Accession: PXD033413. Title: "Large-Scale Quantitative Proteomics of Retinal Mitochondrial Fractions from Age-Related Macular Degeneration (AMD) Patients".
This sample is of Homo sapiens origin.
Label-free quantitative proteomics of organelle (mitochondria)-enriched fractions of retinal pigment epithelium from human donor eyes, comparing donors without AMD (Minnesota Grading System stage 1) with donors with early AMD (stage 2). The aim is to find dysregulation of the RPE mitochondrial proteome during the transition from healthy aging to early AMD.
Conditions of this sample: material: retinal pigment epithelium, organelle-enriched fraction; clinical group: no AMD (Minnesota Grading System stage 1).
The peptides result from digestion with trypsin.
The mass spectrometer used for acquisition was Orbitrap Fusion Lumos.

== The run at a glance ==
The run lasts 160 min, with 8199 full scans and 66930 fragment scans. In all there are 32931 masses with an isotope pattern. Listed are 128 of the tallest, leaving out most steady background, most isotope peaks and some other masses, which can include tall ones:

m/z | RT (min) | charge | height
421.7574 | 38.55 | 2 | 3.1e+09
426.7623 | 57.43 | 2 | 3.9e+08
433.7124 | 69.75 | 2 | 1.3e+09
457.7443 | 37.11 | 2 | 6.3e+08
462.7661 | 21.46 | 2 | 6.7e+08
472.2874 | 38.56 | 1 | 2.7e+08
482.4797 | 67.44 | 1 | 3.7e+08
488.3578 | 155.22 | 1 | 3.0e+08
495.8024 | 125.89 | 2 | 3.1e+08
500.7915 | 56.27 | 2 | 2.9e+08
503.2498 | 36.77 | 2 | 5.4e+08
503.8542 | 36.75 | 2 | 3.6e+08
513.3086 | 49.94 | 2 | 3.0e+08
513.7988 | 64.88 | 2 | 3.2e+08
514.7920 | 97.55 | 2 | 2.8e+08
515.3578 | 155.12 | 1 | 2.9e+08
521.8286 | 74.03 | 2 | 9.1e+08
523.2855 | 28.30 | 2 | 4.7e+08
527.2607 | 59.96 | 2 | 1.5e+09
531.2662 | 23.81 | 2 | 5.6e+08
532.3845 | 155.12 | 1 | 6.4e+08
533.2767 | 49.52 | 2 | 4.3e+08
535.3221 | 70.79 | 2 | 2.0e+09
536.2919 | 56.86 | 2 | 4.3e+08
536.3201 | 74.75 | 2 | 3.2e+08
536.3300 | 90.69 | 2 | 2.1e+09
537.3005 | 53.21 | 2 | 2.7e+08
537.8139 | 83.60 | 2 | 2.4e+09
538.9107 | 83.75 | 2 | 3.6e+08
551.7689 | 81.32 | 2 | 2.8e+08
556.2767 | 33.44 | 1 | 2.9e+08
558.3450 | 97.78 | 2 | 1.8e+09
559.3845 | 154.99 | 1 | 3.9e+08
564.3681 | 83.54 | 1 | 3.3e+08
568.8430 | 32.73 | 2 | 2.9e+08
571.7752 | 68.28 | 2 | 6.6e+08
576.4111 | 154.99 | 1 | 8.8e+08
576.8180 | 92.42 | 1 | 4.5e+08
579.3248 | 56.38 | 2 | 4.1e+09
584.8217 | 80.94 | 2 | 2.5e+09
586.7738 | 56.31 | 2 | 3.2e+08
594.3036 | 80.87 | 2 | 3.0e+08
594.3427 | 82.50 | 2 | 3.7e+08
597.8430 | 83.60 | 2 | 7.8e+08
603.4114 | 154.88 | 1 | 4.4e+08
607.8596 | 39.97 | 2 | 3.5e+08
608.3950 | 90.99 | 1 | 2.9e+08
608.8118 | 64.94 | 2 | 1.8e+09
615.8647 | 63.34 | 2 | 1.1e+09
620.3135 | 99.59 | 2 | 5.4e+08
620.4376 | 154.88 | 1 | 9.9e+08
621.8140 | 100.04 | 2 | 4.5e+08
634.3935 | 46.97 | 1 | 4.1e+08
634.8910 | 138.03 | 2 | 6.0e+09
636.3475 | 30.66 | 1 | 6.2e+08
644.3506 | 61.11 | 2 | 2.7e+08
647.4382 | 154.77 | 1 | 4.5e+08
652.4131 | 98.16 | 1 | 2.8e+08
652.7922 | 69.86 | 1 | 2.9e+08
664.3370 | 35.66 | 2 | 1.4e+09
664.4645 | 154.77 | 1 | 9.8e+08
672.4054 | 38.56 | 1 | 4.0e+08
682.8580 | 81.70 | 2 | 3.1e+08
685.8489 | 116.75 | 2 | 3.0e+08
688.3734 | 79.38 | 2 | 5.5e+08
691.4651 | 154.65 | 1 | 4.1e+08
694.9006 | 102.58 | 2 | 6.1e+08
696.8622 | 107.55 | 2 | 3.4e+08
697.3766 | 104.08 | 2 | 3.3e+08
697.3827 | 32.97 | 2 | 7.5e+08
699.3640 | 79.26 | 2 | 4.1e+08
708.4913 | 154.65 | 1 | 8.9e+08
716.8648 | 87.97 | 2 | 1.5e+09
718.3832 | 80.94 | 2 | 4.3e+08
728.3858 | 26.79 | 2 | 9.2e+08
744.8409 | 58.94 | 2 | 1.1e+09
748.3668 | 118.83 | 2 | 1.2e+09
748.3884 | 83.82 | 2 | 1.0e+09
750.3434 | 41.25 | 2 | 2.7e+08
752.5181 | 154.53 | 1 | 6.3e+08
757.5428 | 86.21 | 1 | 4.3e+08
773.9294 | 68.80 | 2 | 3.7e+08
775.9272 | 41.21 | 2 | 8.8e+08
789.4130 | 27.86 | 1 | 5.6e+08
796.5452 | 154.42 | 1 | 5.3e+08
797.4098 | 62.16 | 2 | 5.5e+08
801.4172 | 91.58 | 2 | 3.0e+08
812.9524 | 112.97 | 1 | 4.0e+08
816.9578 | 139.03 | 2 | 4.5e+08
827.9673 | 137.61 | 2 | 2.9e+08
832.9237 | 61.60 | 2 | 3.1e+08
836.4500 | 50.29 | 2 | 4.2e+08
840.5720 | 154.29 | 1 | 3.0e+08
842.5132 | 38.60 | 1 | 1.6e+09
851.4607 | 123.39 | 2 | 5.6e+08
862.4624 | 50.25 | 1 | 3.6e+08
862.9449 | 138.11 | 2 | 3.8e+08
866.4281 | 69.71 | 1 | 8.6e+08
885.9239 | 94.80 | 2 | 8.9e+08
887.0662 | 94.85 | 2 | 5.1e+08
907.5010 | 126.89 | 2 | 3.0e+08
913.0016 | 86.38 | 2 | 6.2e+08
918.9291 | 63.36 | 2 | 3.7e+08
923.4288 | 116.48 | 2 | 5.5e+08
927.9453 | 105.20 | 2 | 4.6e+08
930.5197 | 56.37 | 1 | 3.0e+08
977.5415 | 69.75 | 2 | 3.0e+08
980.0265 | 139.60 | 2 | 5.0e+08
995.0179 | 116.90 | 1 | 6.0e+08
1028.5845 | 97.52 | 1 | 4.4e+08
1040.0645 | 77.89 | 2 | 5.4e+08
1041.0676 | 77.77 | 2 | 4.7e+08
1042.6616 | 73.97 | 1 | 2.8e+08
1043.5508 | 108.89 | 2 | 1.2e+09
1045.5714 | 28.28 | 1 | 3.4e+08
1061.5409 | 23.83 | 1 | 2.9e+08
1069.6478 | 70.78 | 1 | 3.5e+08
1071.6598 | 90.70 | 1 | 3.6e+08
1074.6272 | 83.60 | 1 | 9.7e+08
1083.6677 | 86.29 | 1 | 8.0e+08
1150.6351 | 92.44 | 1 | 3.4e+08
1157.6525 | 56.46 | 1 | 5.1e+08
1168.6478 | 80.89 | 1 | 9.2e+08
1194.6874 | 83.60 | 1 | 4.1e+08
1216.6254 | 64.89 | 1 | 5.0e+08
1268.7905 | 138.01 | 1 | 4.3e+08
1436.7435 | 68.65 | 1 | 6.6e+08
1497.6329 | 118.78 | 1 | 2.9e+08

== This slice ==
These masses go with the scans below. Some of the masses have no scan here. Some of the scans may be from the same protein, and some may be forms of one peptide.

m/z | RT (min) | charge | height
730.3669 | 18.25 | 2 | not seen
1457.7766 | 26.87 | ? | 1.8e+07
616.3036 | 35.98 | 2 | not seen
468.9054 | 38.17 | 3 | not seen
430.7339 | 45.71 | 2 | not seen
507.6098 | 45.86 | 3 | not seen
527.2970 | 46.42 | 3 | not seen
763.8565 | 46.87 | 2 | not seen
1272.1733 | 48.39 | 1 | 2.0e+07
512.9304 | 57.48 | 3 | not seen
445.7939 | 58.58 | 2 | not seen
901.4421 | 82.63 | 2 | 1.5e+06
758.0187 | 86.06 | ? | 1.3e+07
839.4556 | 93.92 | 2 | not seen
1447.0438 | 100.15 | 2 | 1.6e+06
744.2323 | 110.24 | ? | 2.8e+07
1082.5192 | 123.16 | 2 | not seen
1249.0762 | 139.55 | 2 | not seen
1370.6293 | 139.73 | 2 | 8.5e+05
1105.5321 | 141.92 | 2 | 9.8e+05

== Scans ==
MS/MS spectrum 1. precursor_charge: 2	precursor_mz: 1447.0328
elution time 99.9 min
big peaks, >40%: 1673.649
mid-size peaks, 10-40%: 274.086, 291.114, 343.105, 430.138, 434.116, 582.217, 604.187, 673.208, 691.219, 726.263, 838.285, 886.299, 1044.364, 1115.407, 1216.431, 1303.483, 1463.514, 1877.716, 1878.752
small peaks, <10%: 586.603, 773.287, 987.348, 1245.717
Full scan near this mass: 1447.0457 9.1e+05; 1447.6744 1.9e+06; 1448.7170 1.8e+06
Proposed sequence: (ac)-AC(cam)C(cam)STSFC(cam)GFPIC(cam)STAGTC(cam)GSSC(cam)C(cam)R (99%)
Marked peaks: 274.086 b2+, 434.116 b3+, 582.217 y4+, 604.187 b5-H2O+, 691.219 b6-H2O+, 726.263 y6+, 838.285 b7-H2O+, 886.299 y7+, 987.348 y8+, 1044.364 y9+, 1115.407 y10+, 1216.431 y11+, 1303.483 y12+, 1463.514 y13+, 1673.649 y15+, 1877.716 y17+

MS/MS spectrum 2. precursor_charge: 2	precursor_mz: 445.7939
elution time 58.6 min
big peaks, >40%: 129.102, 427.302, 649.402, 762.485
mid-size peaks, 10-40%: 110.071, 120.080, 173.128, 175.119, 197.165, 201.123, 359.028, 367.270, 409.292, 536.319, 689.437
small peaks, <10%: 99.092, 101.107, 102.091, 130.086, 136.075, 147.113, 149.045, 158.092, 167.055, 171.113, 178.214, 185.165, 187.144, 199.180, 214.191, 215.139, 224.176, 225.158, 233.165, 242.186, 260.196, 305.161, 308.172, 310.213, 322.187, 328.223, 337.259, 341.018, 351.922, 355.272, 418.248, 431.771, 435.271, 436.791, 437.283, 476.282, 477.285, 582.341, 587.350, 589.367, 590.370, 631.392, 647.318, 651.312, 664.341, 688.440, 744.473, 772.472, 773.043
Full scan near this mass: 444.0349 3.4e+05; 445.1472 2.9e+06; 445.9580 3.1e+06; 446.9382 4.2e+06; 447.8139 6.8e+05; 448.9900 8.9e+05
Proposed sequence: KLLTLFR (99%)
Source protein: Cytochrome b-245 chaperone 1 (CYBC1, Q9BQA9)
Marked peaks: 101.107 a1+, 120.080 immonium F, 158.092 y1-NH3+, 175.119 y1+, 187.144 internal-LT-CO, 214.191 a2+, 215.139 internal-LT, 224.176 b2-H2O+, 225.158 b2-NH3+, 242.186 b2+, 305.161 y2-NH3+, 310.213 internal-LLT-H2O, 322.187 y2+, 328.223 internal-LLT, 337.259 b3-H2O+, 355.272 b3+, 418.248 y3-NH3+, 435.271 y3+, 436.791 parent-H2O++, 437.283 parent-NH3++, 536.319 y4+, 631.392 y5-H2O+, 649.402 y5+, 744.473 y6-H2O+, 762.485 y6+

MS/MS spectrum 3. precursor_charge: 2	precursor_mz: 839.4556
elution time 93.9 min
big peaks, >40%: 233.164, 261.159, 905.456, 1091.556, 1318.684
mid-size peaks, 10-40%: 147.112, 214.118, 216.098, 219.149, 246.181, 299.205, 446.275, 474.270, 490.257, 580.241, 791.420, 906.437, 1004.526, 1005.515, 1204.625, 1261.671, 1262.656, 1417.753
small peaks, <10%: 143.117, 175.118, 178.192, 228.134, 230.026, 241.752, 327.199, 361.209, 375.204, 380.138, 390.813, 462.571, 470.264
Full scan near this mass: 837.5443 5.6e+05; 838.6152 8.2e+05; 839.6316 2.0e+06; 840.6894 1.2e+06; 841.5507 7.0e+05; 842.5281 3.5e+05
Proposed sequence: IFVGGLSVNTTVEDVK (99%)
Source protein: RNA-binding protein Musashi homolog 1 (MSI1, O43347)
Marked peaks: 147.112 y1+, 214.118 internal-VN, 216.098 internal-NT, 228.134 internal-GGL, 233.164 a2+, 246.181 y2+, 261.159 b2+, 361.209 y3+, 446.275 a5+, 474.270 b5+, 490.257 y4+, 791.420 y7+, 905.456 y8+, 1004.526 y9+, 1091.556 y10+, 1261.671 y12+, 1318.684 y13+, 1417.753 y14+

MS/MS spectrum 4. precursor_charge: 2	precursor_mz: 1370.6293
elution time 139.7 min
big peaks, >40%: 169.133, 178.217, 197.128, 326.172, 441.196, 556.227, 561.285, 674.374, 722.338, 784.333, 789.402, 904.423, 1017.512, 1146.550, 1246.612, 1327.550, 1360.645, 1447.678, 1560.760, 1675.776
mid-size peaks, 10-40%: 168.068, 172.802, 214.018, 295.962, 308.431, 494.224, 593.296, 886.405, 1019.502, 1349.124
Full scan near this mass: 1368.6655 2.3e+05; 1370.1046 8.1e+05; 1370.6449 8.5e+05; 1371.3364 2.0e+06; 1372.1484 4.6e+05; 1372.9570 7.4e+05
Proposed sequence: D(-h2o)GELPVEDDIDLSDVELDDLGKDEL (60%) / DGE(-h2o)LPVEDDIDLSDVELDDLGKDEL (15%)
Positional isomers that this scan does not fully resolve.
Source protein: Protein disulfide-isomerase A6 (PDIA6, Q15084), if the peptide is right
Marked peaks, assuming the first: 169.133 internal-PV-CO, 197.128 internal-PV, 326.172 internal-PVE, 441.196 internal-PVED, 494.224 b5+, 556.227 internal-PVEDD, 561.285 y5+, 593.296 b6+, 674.374 y6+, 722.338 b7+, 789.402 y7+, 886.405 y8-H2O+, 904.423 y8+, 1017.512 y9+, 1146.550 y10+, 1360.645 y12+, 1447.678 y13+, 1560.760 y14+, 1675.776 y15+

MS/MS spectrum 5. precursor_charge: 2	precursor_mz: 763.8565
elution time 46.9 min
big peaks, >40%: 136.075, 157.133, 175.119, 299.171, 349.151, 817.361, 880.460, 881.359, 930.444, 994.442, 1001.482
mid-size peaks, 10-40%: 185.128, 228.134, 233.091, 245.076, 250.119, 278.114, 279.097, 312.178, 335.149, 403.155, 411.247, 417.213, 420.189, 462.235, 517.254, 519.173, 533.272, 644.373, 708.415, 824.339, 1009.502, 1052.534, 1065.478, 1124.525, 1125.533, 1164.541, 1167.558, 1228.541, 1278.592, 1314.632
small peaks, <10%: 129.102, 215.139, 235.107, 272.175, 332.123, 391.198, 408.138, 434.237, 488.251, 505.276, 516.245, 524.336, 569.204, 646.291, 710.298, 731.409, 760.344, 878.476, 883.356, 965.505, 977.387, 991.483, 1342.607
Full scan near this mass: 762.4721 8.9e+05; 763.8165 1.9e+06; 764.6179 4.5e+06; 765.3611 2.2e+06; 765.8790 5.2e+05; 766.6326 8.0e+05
Proposed sequence: AINYALGNEM(ox)VC(cam)R (99%)
Source protein: RPE-retinal G protein-coupled receptor (RGR, P47804)
Marked peaks: 136.075 immonium Y, 157.133 a2+, 175.119 y1+, 185.128 b2+, 299.171 b3+, 335.149 y2+, 349.151 internal-NYA, 391.198 internal-INY, 434.237 a4+, 462.235 b4+, 505.276 a5+, 516.245 b5-NH3+, 517.254 y4-CH4SO+, 533.272 b5+, 710.298 y5+, 760.344 y6-CH4SO+, 817.361 y7-CH4SO+, 824.339 y6+, 881.359 y7+, 930.444 y8-CH4SO+, 994.442 y8+, 1001.482 y9-CH4SO+, 1065.478 y9+, 1164.541 y10-CH4SO+, 1228.541 y10+, 1278.592 y11-CH4SO+

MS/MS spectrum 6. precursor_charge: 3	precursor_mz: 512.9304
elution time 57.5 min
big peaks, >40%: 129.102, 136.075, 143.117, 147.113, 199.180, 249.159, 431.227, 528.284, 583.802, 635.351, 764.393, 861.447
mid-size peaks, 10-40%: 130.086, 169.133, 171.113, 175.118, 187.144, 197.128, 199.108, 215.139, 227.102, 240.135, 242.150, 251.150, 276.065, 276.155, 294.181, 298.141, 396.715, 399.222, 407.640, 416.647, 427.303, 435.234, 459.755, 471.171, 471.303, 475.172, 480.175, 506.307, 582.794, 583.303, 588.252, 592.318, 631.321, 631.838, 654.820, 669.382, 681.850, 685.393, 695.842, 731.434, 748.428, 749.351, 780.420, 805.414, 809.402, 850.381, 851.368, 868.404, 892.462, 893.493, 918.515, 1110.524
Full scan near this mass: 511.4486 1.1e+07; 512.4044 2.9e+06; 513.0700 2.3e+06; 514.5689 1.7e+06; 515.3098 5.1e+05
Proposed sequence: (pyro)-QEIQHLFREPEK (99%)
Source protein: Dolichyl-diphosphooligosaccharide--protein glycosyltransferase subunit 2 (RPN2, P04844)
Marked peaks: 129.102 y1-H2O+, 130.086 y1-NH3+, 147.113 y1+, 276.155 y2+, 459.755 y7++, 528.284 y8++, 582.794 b9++, 583.303 y9-H2O++, 583.802 y9-NH3++, 592.318 y9++, 631.321 b10++, 695.842 b11++, 805.414 y6+, 918.515 y7+

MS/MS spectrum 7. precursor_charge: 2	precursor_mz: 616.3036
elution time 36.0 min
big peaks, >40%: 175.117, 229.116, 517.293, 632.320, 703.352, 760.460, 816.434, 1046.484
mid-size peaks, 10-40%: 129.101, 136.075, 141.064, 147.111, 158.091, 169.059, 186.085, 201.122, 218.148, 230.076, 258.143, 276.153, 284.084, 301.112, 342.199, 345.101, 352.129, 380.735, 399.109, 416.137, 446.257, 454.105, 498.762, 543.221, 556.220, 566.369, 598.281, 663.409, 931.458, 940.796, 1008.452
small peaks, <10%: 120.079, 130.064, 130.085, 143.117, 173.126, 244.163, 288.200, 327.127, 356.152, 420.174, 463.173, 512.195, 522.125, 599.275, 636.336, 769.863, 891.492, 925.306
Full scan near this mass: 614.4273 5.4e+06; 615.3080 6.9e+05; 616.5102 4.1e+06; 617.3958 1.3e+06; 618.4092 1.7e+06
Proposed sequence: unknown

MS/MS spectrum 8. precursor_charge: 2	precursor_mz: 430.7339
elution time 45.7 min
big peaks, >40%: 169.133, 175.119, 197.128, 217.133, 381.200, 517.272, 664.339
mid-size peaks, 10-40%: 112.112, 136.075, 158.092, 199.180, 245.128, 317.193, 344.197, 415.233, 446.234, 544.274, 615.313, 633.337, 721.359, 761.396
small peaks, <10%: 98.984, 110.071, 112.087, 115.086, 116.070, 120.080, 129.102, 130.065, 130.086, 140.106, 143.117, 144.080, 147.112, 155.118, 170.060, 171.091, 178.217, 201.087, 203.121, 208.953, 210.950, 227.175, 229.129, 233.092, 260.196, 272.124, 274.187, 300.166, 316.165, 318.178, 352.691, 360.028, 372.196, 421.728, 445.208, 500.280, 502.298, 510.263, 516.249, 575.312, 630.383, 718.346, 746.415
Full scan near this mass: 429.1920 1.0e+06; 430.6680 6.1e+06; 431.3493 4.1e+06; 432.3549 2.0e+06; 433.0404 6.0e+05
Proposed sequence: VPFNEVR (90%)
Source protein: RNA-binding protein FXR1 (FXR1, P51114)
Marked peaks: 112.087 immonium R-NH3, 120.080 immonium F, 158.092 y1-NH3+, 169.133 a2+, 175.119 y1+, 197.128 b2+, 217.133 internal-PF-CO, 245.128 internal-PF, 274.187 y2+, 344.197 b3+, 372.196 y6-H2O++, 381.200 y6++, 421.728 parent-H2O++, 517.272 y4+, 664.339 y5+, 761.396 y6+

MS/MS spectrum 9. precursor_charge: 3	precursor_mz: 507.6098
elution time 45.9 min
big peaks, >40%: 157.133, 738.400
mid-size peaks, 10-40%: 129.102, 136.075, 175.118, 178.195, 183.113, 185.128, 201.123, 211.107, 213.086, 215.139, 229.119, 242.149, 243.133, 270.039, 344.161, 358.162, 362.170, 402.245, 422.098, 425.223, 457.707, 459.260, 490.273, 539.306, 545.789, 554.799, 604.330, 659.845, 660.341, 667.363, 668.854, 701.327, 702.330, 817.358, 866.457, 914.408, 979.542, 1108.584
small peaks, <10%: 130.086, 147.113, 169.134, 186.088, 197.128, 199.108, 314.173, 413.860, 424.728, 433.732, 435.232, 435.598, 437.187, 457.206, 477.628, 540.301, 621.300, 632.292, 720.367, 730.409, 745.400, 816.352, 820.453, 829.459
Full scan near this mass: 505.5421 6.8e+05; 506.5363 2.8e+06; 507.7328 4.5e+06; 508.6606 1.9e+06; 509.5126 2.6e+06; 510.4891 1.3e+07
Proposed sequence: ALEVELQAQHNLR (99%)
Marked peaks: 157.133 a2+, 175.118 y1+, 185.128 b2+, 201.123 internal-EV-CO, 211.107 internal-EV-H2O, 215.139 internal-LE-CO, 229.119 internal-EV, 242.149 internal-LQ, 243.133 internal-LE, 314.173 b3+, 358.162 internal-EVE, 402.245 y3+, 425.223 y7-NH3++, 433.732 y7++, 490.273 y8++, 539.306 y4+, 545.789 y9-H2O++, 554.799 y9++, 604.330 y10++, 659.845 y11-H2O++, 660.341 y11-NH3++, 667.363 y5+, 668.854 y11++, 738.400 y6+, 866.457 y7+, 979.542 y8+, 1108.584 y9+

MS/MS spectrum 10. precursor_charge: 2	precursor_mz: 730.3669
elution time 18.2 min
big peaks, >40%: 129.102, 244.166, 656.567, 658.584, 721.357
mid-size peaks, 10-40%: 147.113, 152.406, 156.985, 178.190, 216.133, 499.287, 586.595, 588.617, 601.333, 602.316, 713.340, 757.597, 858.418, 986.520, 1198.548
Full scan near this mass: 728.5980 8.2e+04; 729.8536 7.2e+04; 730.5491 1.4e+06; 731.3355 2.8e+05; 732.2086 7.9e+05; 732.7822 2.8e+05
Proposed sequence: EESKKEETPGTPK (99%)
Source protein: Translocation protein SEC62 (SEC62, Q99442)
Marked peaks: 129.102 y1-H2O+, 147.113 y1+, 216.133 internal-SK, 244.166 y2+, 499.287 y5+, 601.333 y11++, 602.316 b5+, 713.340 b6-H2O+, 721.357 parent-H2O++, 858.418 y8+, 986.520 y9+, 1198.548 b11-H2O+

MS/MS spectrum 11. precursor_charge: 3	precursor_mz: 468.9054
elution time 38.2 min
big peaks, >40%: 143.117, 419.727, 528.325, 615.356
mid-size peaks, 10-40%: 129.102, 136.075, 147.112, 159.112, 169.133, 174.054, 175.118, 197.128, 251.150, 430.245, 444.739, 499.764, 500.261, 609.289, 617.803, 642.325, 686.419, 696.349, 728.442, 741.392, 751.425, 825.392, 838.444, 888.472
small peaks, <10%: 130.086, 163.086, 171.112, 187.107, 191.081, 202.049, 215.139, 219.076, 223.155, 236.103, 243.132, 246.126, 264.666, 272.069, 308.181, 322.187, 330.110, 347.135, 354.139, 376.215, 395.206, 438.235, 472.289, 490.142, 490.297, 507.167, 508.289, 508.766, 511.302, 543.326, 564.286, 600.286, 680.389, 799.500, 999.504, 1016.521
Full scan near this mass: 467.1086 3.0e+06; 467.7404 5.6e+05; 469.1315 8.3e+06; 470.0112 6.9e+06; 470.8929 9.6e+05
Proposed sequence: GIW(diox)QC(cam)LSPQKR (90%)
Source protein: RPE-retinal G protein-coupled receptor (RGR, P47804)
Marked peaks: 143.117 a2+, 171.112 b2+, 175.118 y1+, 264.666 y4++, 308.181 y5++, 347.135 internal-W(diox)Q, 444.739 y7++, 499.764 y8-H2O++, 500.261 y8-H2O++ M+1, 507.167 internal-W(diox)QC(cam), 508.766 y8++, 511.302 y4-NH3+, 528.325 y4+, 609.289 y9-NH3++, 615.356 y5+, 617.803 y9++, 728.442 y6+, 888.472 y7+, 999.504 y8-NH3+, 1016.521 y8+

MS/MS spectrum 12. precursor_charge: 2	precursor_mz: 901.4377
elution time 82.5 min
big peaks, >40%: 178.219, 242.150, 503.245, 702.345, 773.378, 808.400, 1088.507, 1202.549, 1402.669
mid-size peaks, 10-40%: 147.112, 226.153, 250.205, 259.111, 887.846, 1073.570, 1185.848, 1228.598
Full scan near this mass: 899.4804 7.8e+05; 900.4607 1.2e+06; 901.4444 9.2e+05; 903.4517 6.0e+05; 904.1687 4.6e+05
Proposed sequence: SALQSINEWAAQTTD(-h2o)GK (20%) / SALQSINEWAAQT(-h2o)TDGK (10%) / SALQSINEWAAQTT(-h2o)DGK (10%)
Positional isomers that this scan does not fully resolve.
Source protein: Serpin H1 (SERPINH1, P50454), if the peptide is right
Marked peaks, assuming the first: 147.112 y1+, 242.150 internal-LQ, 503.245 y5+, 702.345 y7+, 773.378 y8+, 1088.507 y10+, 1202.549 y11+, 1402.669 y13+

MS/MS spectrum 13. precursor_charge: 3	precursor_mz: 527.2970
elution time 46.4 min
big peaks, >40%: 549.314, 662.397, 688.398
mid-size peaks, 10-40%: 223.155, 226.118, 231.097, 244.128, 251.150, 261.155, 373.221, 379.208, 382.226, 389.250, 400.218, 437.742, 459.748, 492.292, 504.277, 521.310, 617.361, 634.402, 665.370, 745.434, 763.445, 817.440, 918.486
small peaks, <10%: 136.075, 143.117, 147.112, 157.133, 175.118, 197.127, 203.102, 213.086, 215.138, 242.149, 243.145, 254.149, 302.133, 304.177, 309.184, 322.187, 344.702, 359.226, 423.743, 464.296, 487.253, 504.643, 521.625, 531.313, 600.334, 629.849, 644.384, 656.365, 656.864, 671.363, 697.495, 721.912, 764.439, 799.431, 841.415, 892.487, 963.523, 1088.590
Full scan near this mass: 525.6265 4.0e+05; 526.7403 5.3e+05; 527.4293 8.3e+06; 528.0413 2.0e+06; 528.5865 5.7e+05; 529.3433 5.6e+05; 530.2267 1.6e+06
Proposed sequence: HLAGLGLTEAIDKNK (99%)
Source protein: Serpin H1 (SERPINH1, P50454)
Marked peaks: 147.112 y1+, 197.127 internal-LT-H2O, 203.102 internal-TE-CO, 213.086 internal-TE-H2O, 215.138 internal-LT, 223.155 a2+, 231.097 internal-TE, 242.149 internal-LAG, 243.145 y2-H2O+, 244.128 y2-NH3+, 251.150 b2+, 261.155 y2+, 302.133 internal-TEA, 304.177 b3-H2O+, 309.184 y5++, 322.187 b3+, 344.702 y6++, 373.221 b8-H2O++, 379.208 b4+, 382.226 b8++, 389.250 y3+, 400.218 y7-H2O++, 437.742 b9-H2O++, 459.748 y8++, 464.296 a5+, 487.253 y4-NH3+, 492.292 b5+, 504.277 y4+, 521.625 parent-NH3+++, 549.314 b6+, 600.334 y5-NH3+, 617.361 y5+, 629.849 y12++, 634.402 a7+, 644.384 b7-H2O+, 656.365 y13-H2O++, 656.864 y13-NH3++, 662.397 b7+, 665.370 y13++, 688.398 y6+, 721.912 y14++, 745.434 b8-H2O+, 763.445 b8+, 799.431 y7-H2O+, 817.440 y7+, 892.487 b9+, 918.486 y8+, 963.523 b10+, 1088.590 y10+

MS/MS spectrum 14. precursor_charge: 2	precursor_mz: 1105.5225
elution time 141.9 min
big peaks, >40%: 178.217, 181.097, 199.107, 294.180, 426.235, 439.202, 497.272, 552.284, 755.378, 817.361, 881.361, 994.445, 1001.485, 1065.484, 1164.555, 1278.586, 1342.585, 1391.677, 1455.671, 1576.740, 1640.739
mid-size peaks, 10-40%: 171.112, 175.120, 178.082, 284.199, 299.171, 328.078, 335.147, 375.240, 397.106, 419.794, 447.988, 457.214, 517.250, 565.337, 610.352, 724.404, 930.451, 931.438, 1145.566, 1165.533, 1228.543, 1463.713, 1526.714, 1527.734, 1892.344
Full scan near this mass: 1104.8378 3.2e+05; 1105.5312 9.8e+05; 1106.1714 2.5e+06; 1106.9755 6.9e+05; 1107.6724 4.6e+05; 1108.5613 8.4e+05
Against scan 5, the neutral mass is about 683.33 Da heavier. Recurring here: scan 5's y1+, y2+, y7+, y8+, y9+ and y10+. Shifted by that mass: scan 5's b4+ to 1145.566 (b10+ here).
Proposed sequence: (fo)-MVPTINAINYALGNEM(ox)VC(cam)R (60%) / MVPT(fo)INAINYALGNEM(ox)VC(cam)R (25%)
Positional isomers that this scan does not fully resolve.
Source protein: RPE-retinal G protein-coupled receptor (RGR, P47804)
Marked peaks, assuming the first: 171.112 internal-LG, 175.120 y1+, 181.097 internal-PT-H2O, 199.107 internal-PT, 299.171 internal-INA, 335.147 y2+, 426.235 internal-PTIN, 439.202 b4-H2O+, 457.214 b4+, 497.272 internal-PTINA, 552.284 b5-H2O+, 610.352 internal-PTINAI, 755.378 b7+, 817.361 y7-CH4SO+, 881.361 y7+, 930.451 y8-CH4SO+, 994.445 y8+, 1001.485 y9-CH4SO+, 1065.484 y9+, 1145.566 b10+, 1164.555 y10-CH4SO+, 1228.543 y10+, 1278.586 y11-CH4SO+, 1342.585 y11+, 1391.677 y12-CH4SO+, 1455.671 y12+, 1526.714 y13+, 1640.739 y14+

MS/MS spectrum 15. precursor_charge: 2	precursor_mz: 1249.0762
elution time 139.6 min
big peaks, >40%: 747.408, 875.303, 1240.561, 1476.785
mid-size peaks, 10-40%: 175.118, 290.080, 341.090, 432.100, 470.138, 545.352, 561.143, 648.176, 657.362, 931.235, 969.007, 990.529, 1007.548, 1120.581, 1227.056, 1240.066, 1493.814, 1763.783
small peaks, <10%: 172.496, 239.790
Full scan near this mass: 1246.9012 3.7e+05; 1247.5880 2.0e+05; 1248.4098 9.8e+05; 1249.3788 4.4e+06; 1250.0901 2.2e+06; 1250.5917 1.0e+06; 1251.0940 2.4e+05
Proposed sequence: (pyro)-QC(cam)C(cam)ESNLEPLFEGYIETLRR (90%)
Marked peaks: 175.118 y1+, 290.080 internal-C(cam)E, 432.100 b3+, 545.352 y4+, 561.143 b4+, 648.176 b5+, 657.362 y5-NH3+, 747.408 y12++, 875.303 b7+, 969.007 y16++, 990.529 y8-NH3+, 1240.066 parent-H2O++, 1240.561 parent-NH3++, 1476.785 y12-NH3+, 1493.814 y12+

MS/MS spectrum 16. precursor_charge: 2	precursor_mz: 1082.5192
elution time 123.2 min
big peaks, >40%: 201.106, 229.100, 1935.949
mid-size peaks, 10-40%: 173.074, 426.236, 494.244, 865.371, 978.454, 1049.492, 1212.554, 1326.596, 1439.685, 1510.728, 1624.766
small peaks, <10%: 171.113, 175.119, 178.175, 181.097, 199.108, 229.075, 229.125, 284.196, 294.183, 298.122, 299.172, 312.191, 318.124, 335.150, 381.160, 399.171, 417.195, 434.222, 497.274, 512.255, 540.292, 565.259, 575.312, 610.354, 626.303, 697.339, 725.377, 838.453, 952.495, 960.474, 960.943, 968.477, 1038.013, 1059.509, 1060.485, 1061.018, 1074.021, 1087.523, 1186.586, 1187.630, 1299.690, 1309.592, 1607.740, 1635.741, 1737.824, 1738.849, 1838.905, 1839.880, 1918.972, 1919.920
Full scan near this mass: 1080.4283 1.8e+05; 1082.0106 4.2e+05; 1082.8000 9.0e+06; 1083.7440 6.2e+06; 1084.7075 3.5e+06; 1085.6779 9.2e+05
Proposed sequence: unknown

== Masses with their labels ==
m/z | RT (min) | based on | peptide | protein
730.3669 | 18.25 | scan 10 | EESKKEETPGTPK | SEC62
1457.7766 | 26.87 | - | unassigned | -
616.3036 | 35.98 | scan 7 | unassigned | -
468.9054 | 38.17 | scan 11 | GIW(diox)QC(cam)LSPQKR | RGR
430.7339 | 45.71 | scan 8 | VPFNEVR | FXR1
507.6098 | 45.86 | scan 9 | ALEVELQAQHNLR | -
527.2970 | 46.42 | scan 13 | HLAGLGLTEAIDKNK | SERPINH1
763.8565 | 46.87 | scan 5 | AINYALGNEM(ox)VC(cam)R | RGR
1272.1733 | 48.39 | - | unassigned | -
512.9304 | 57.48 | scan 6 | (pyro)-QEIQHLFREPEK | RPN2
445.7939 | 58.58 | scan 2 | KLLTLFR | CYBC1
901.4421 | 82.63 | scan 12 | SALQSINEWAAQTTD(-h2o)GK (only a guess) | SERPINH1, if the peptide is right
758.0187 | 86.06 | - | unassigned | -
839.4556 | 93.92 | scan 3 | IFVGGLSVNTTVEDVK | MSI1
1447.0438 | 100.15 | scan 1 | (ac)-AC(cam)C(cam)STSFC(cam)GFPIC(cam)STAGTC(cam)GSSC(cam)C(cam)R | -
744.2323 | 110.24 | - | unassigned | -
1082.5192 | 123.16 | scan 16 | unassigned | -
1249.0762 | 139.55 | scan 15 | (pyro)-QC(cam)C(cam)ESNLEPLFEGYIETLRR | -
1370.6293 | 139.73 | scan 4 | D(-h2o)GELPVEDDIDLSDVELDDLGKDEL (uncertain) | PDIA6, if the peptide is right
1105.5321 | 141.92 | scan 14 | (fo)-MVPTINAINYALGNEM(ox)VC(cam)R (site uncertain) | RGR

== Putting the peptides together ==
- Scans 5, 11 and 14: 3 peptides of RPE-retinal G protein-coupled receptor (RGR, P47804). These scans cover residues 256-285 of its 291 residues.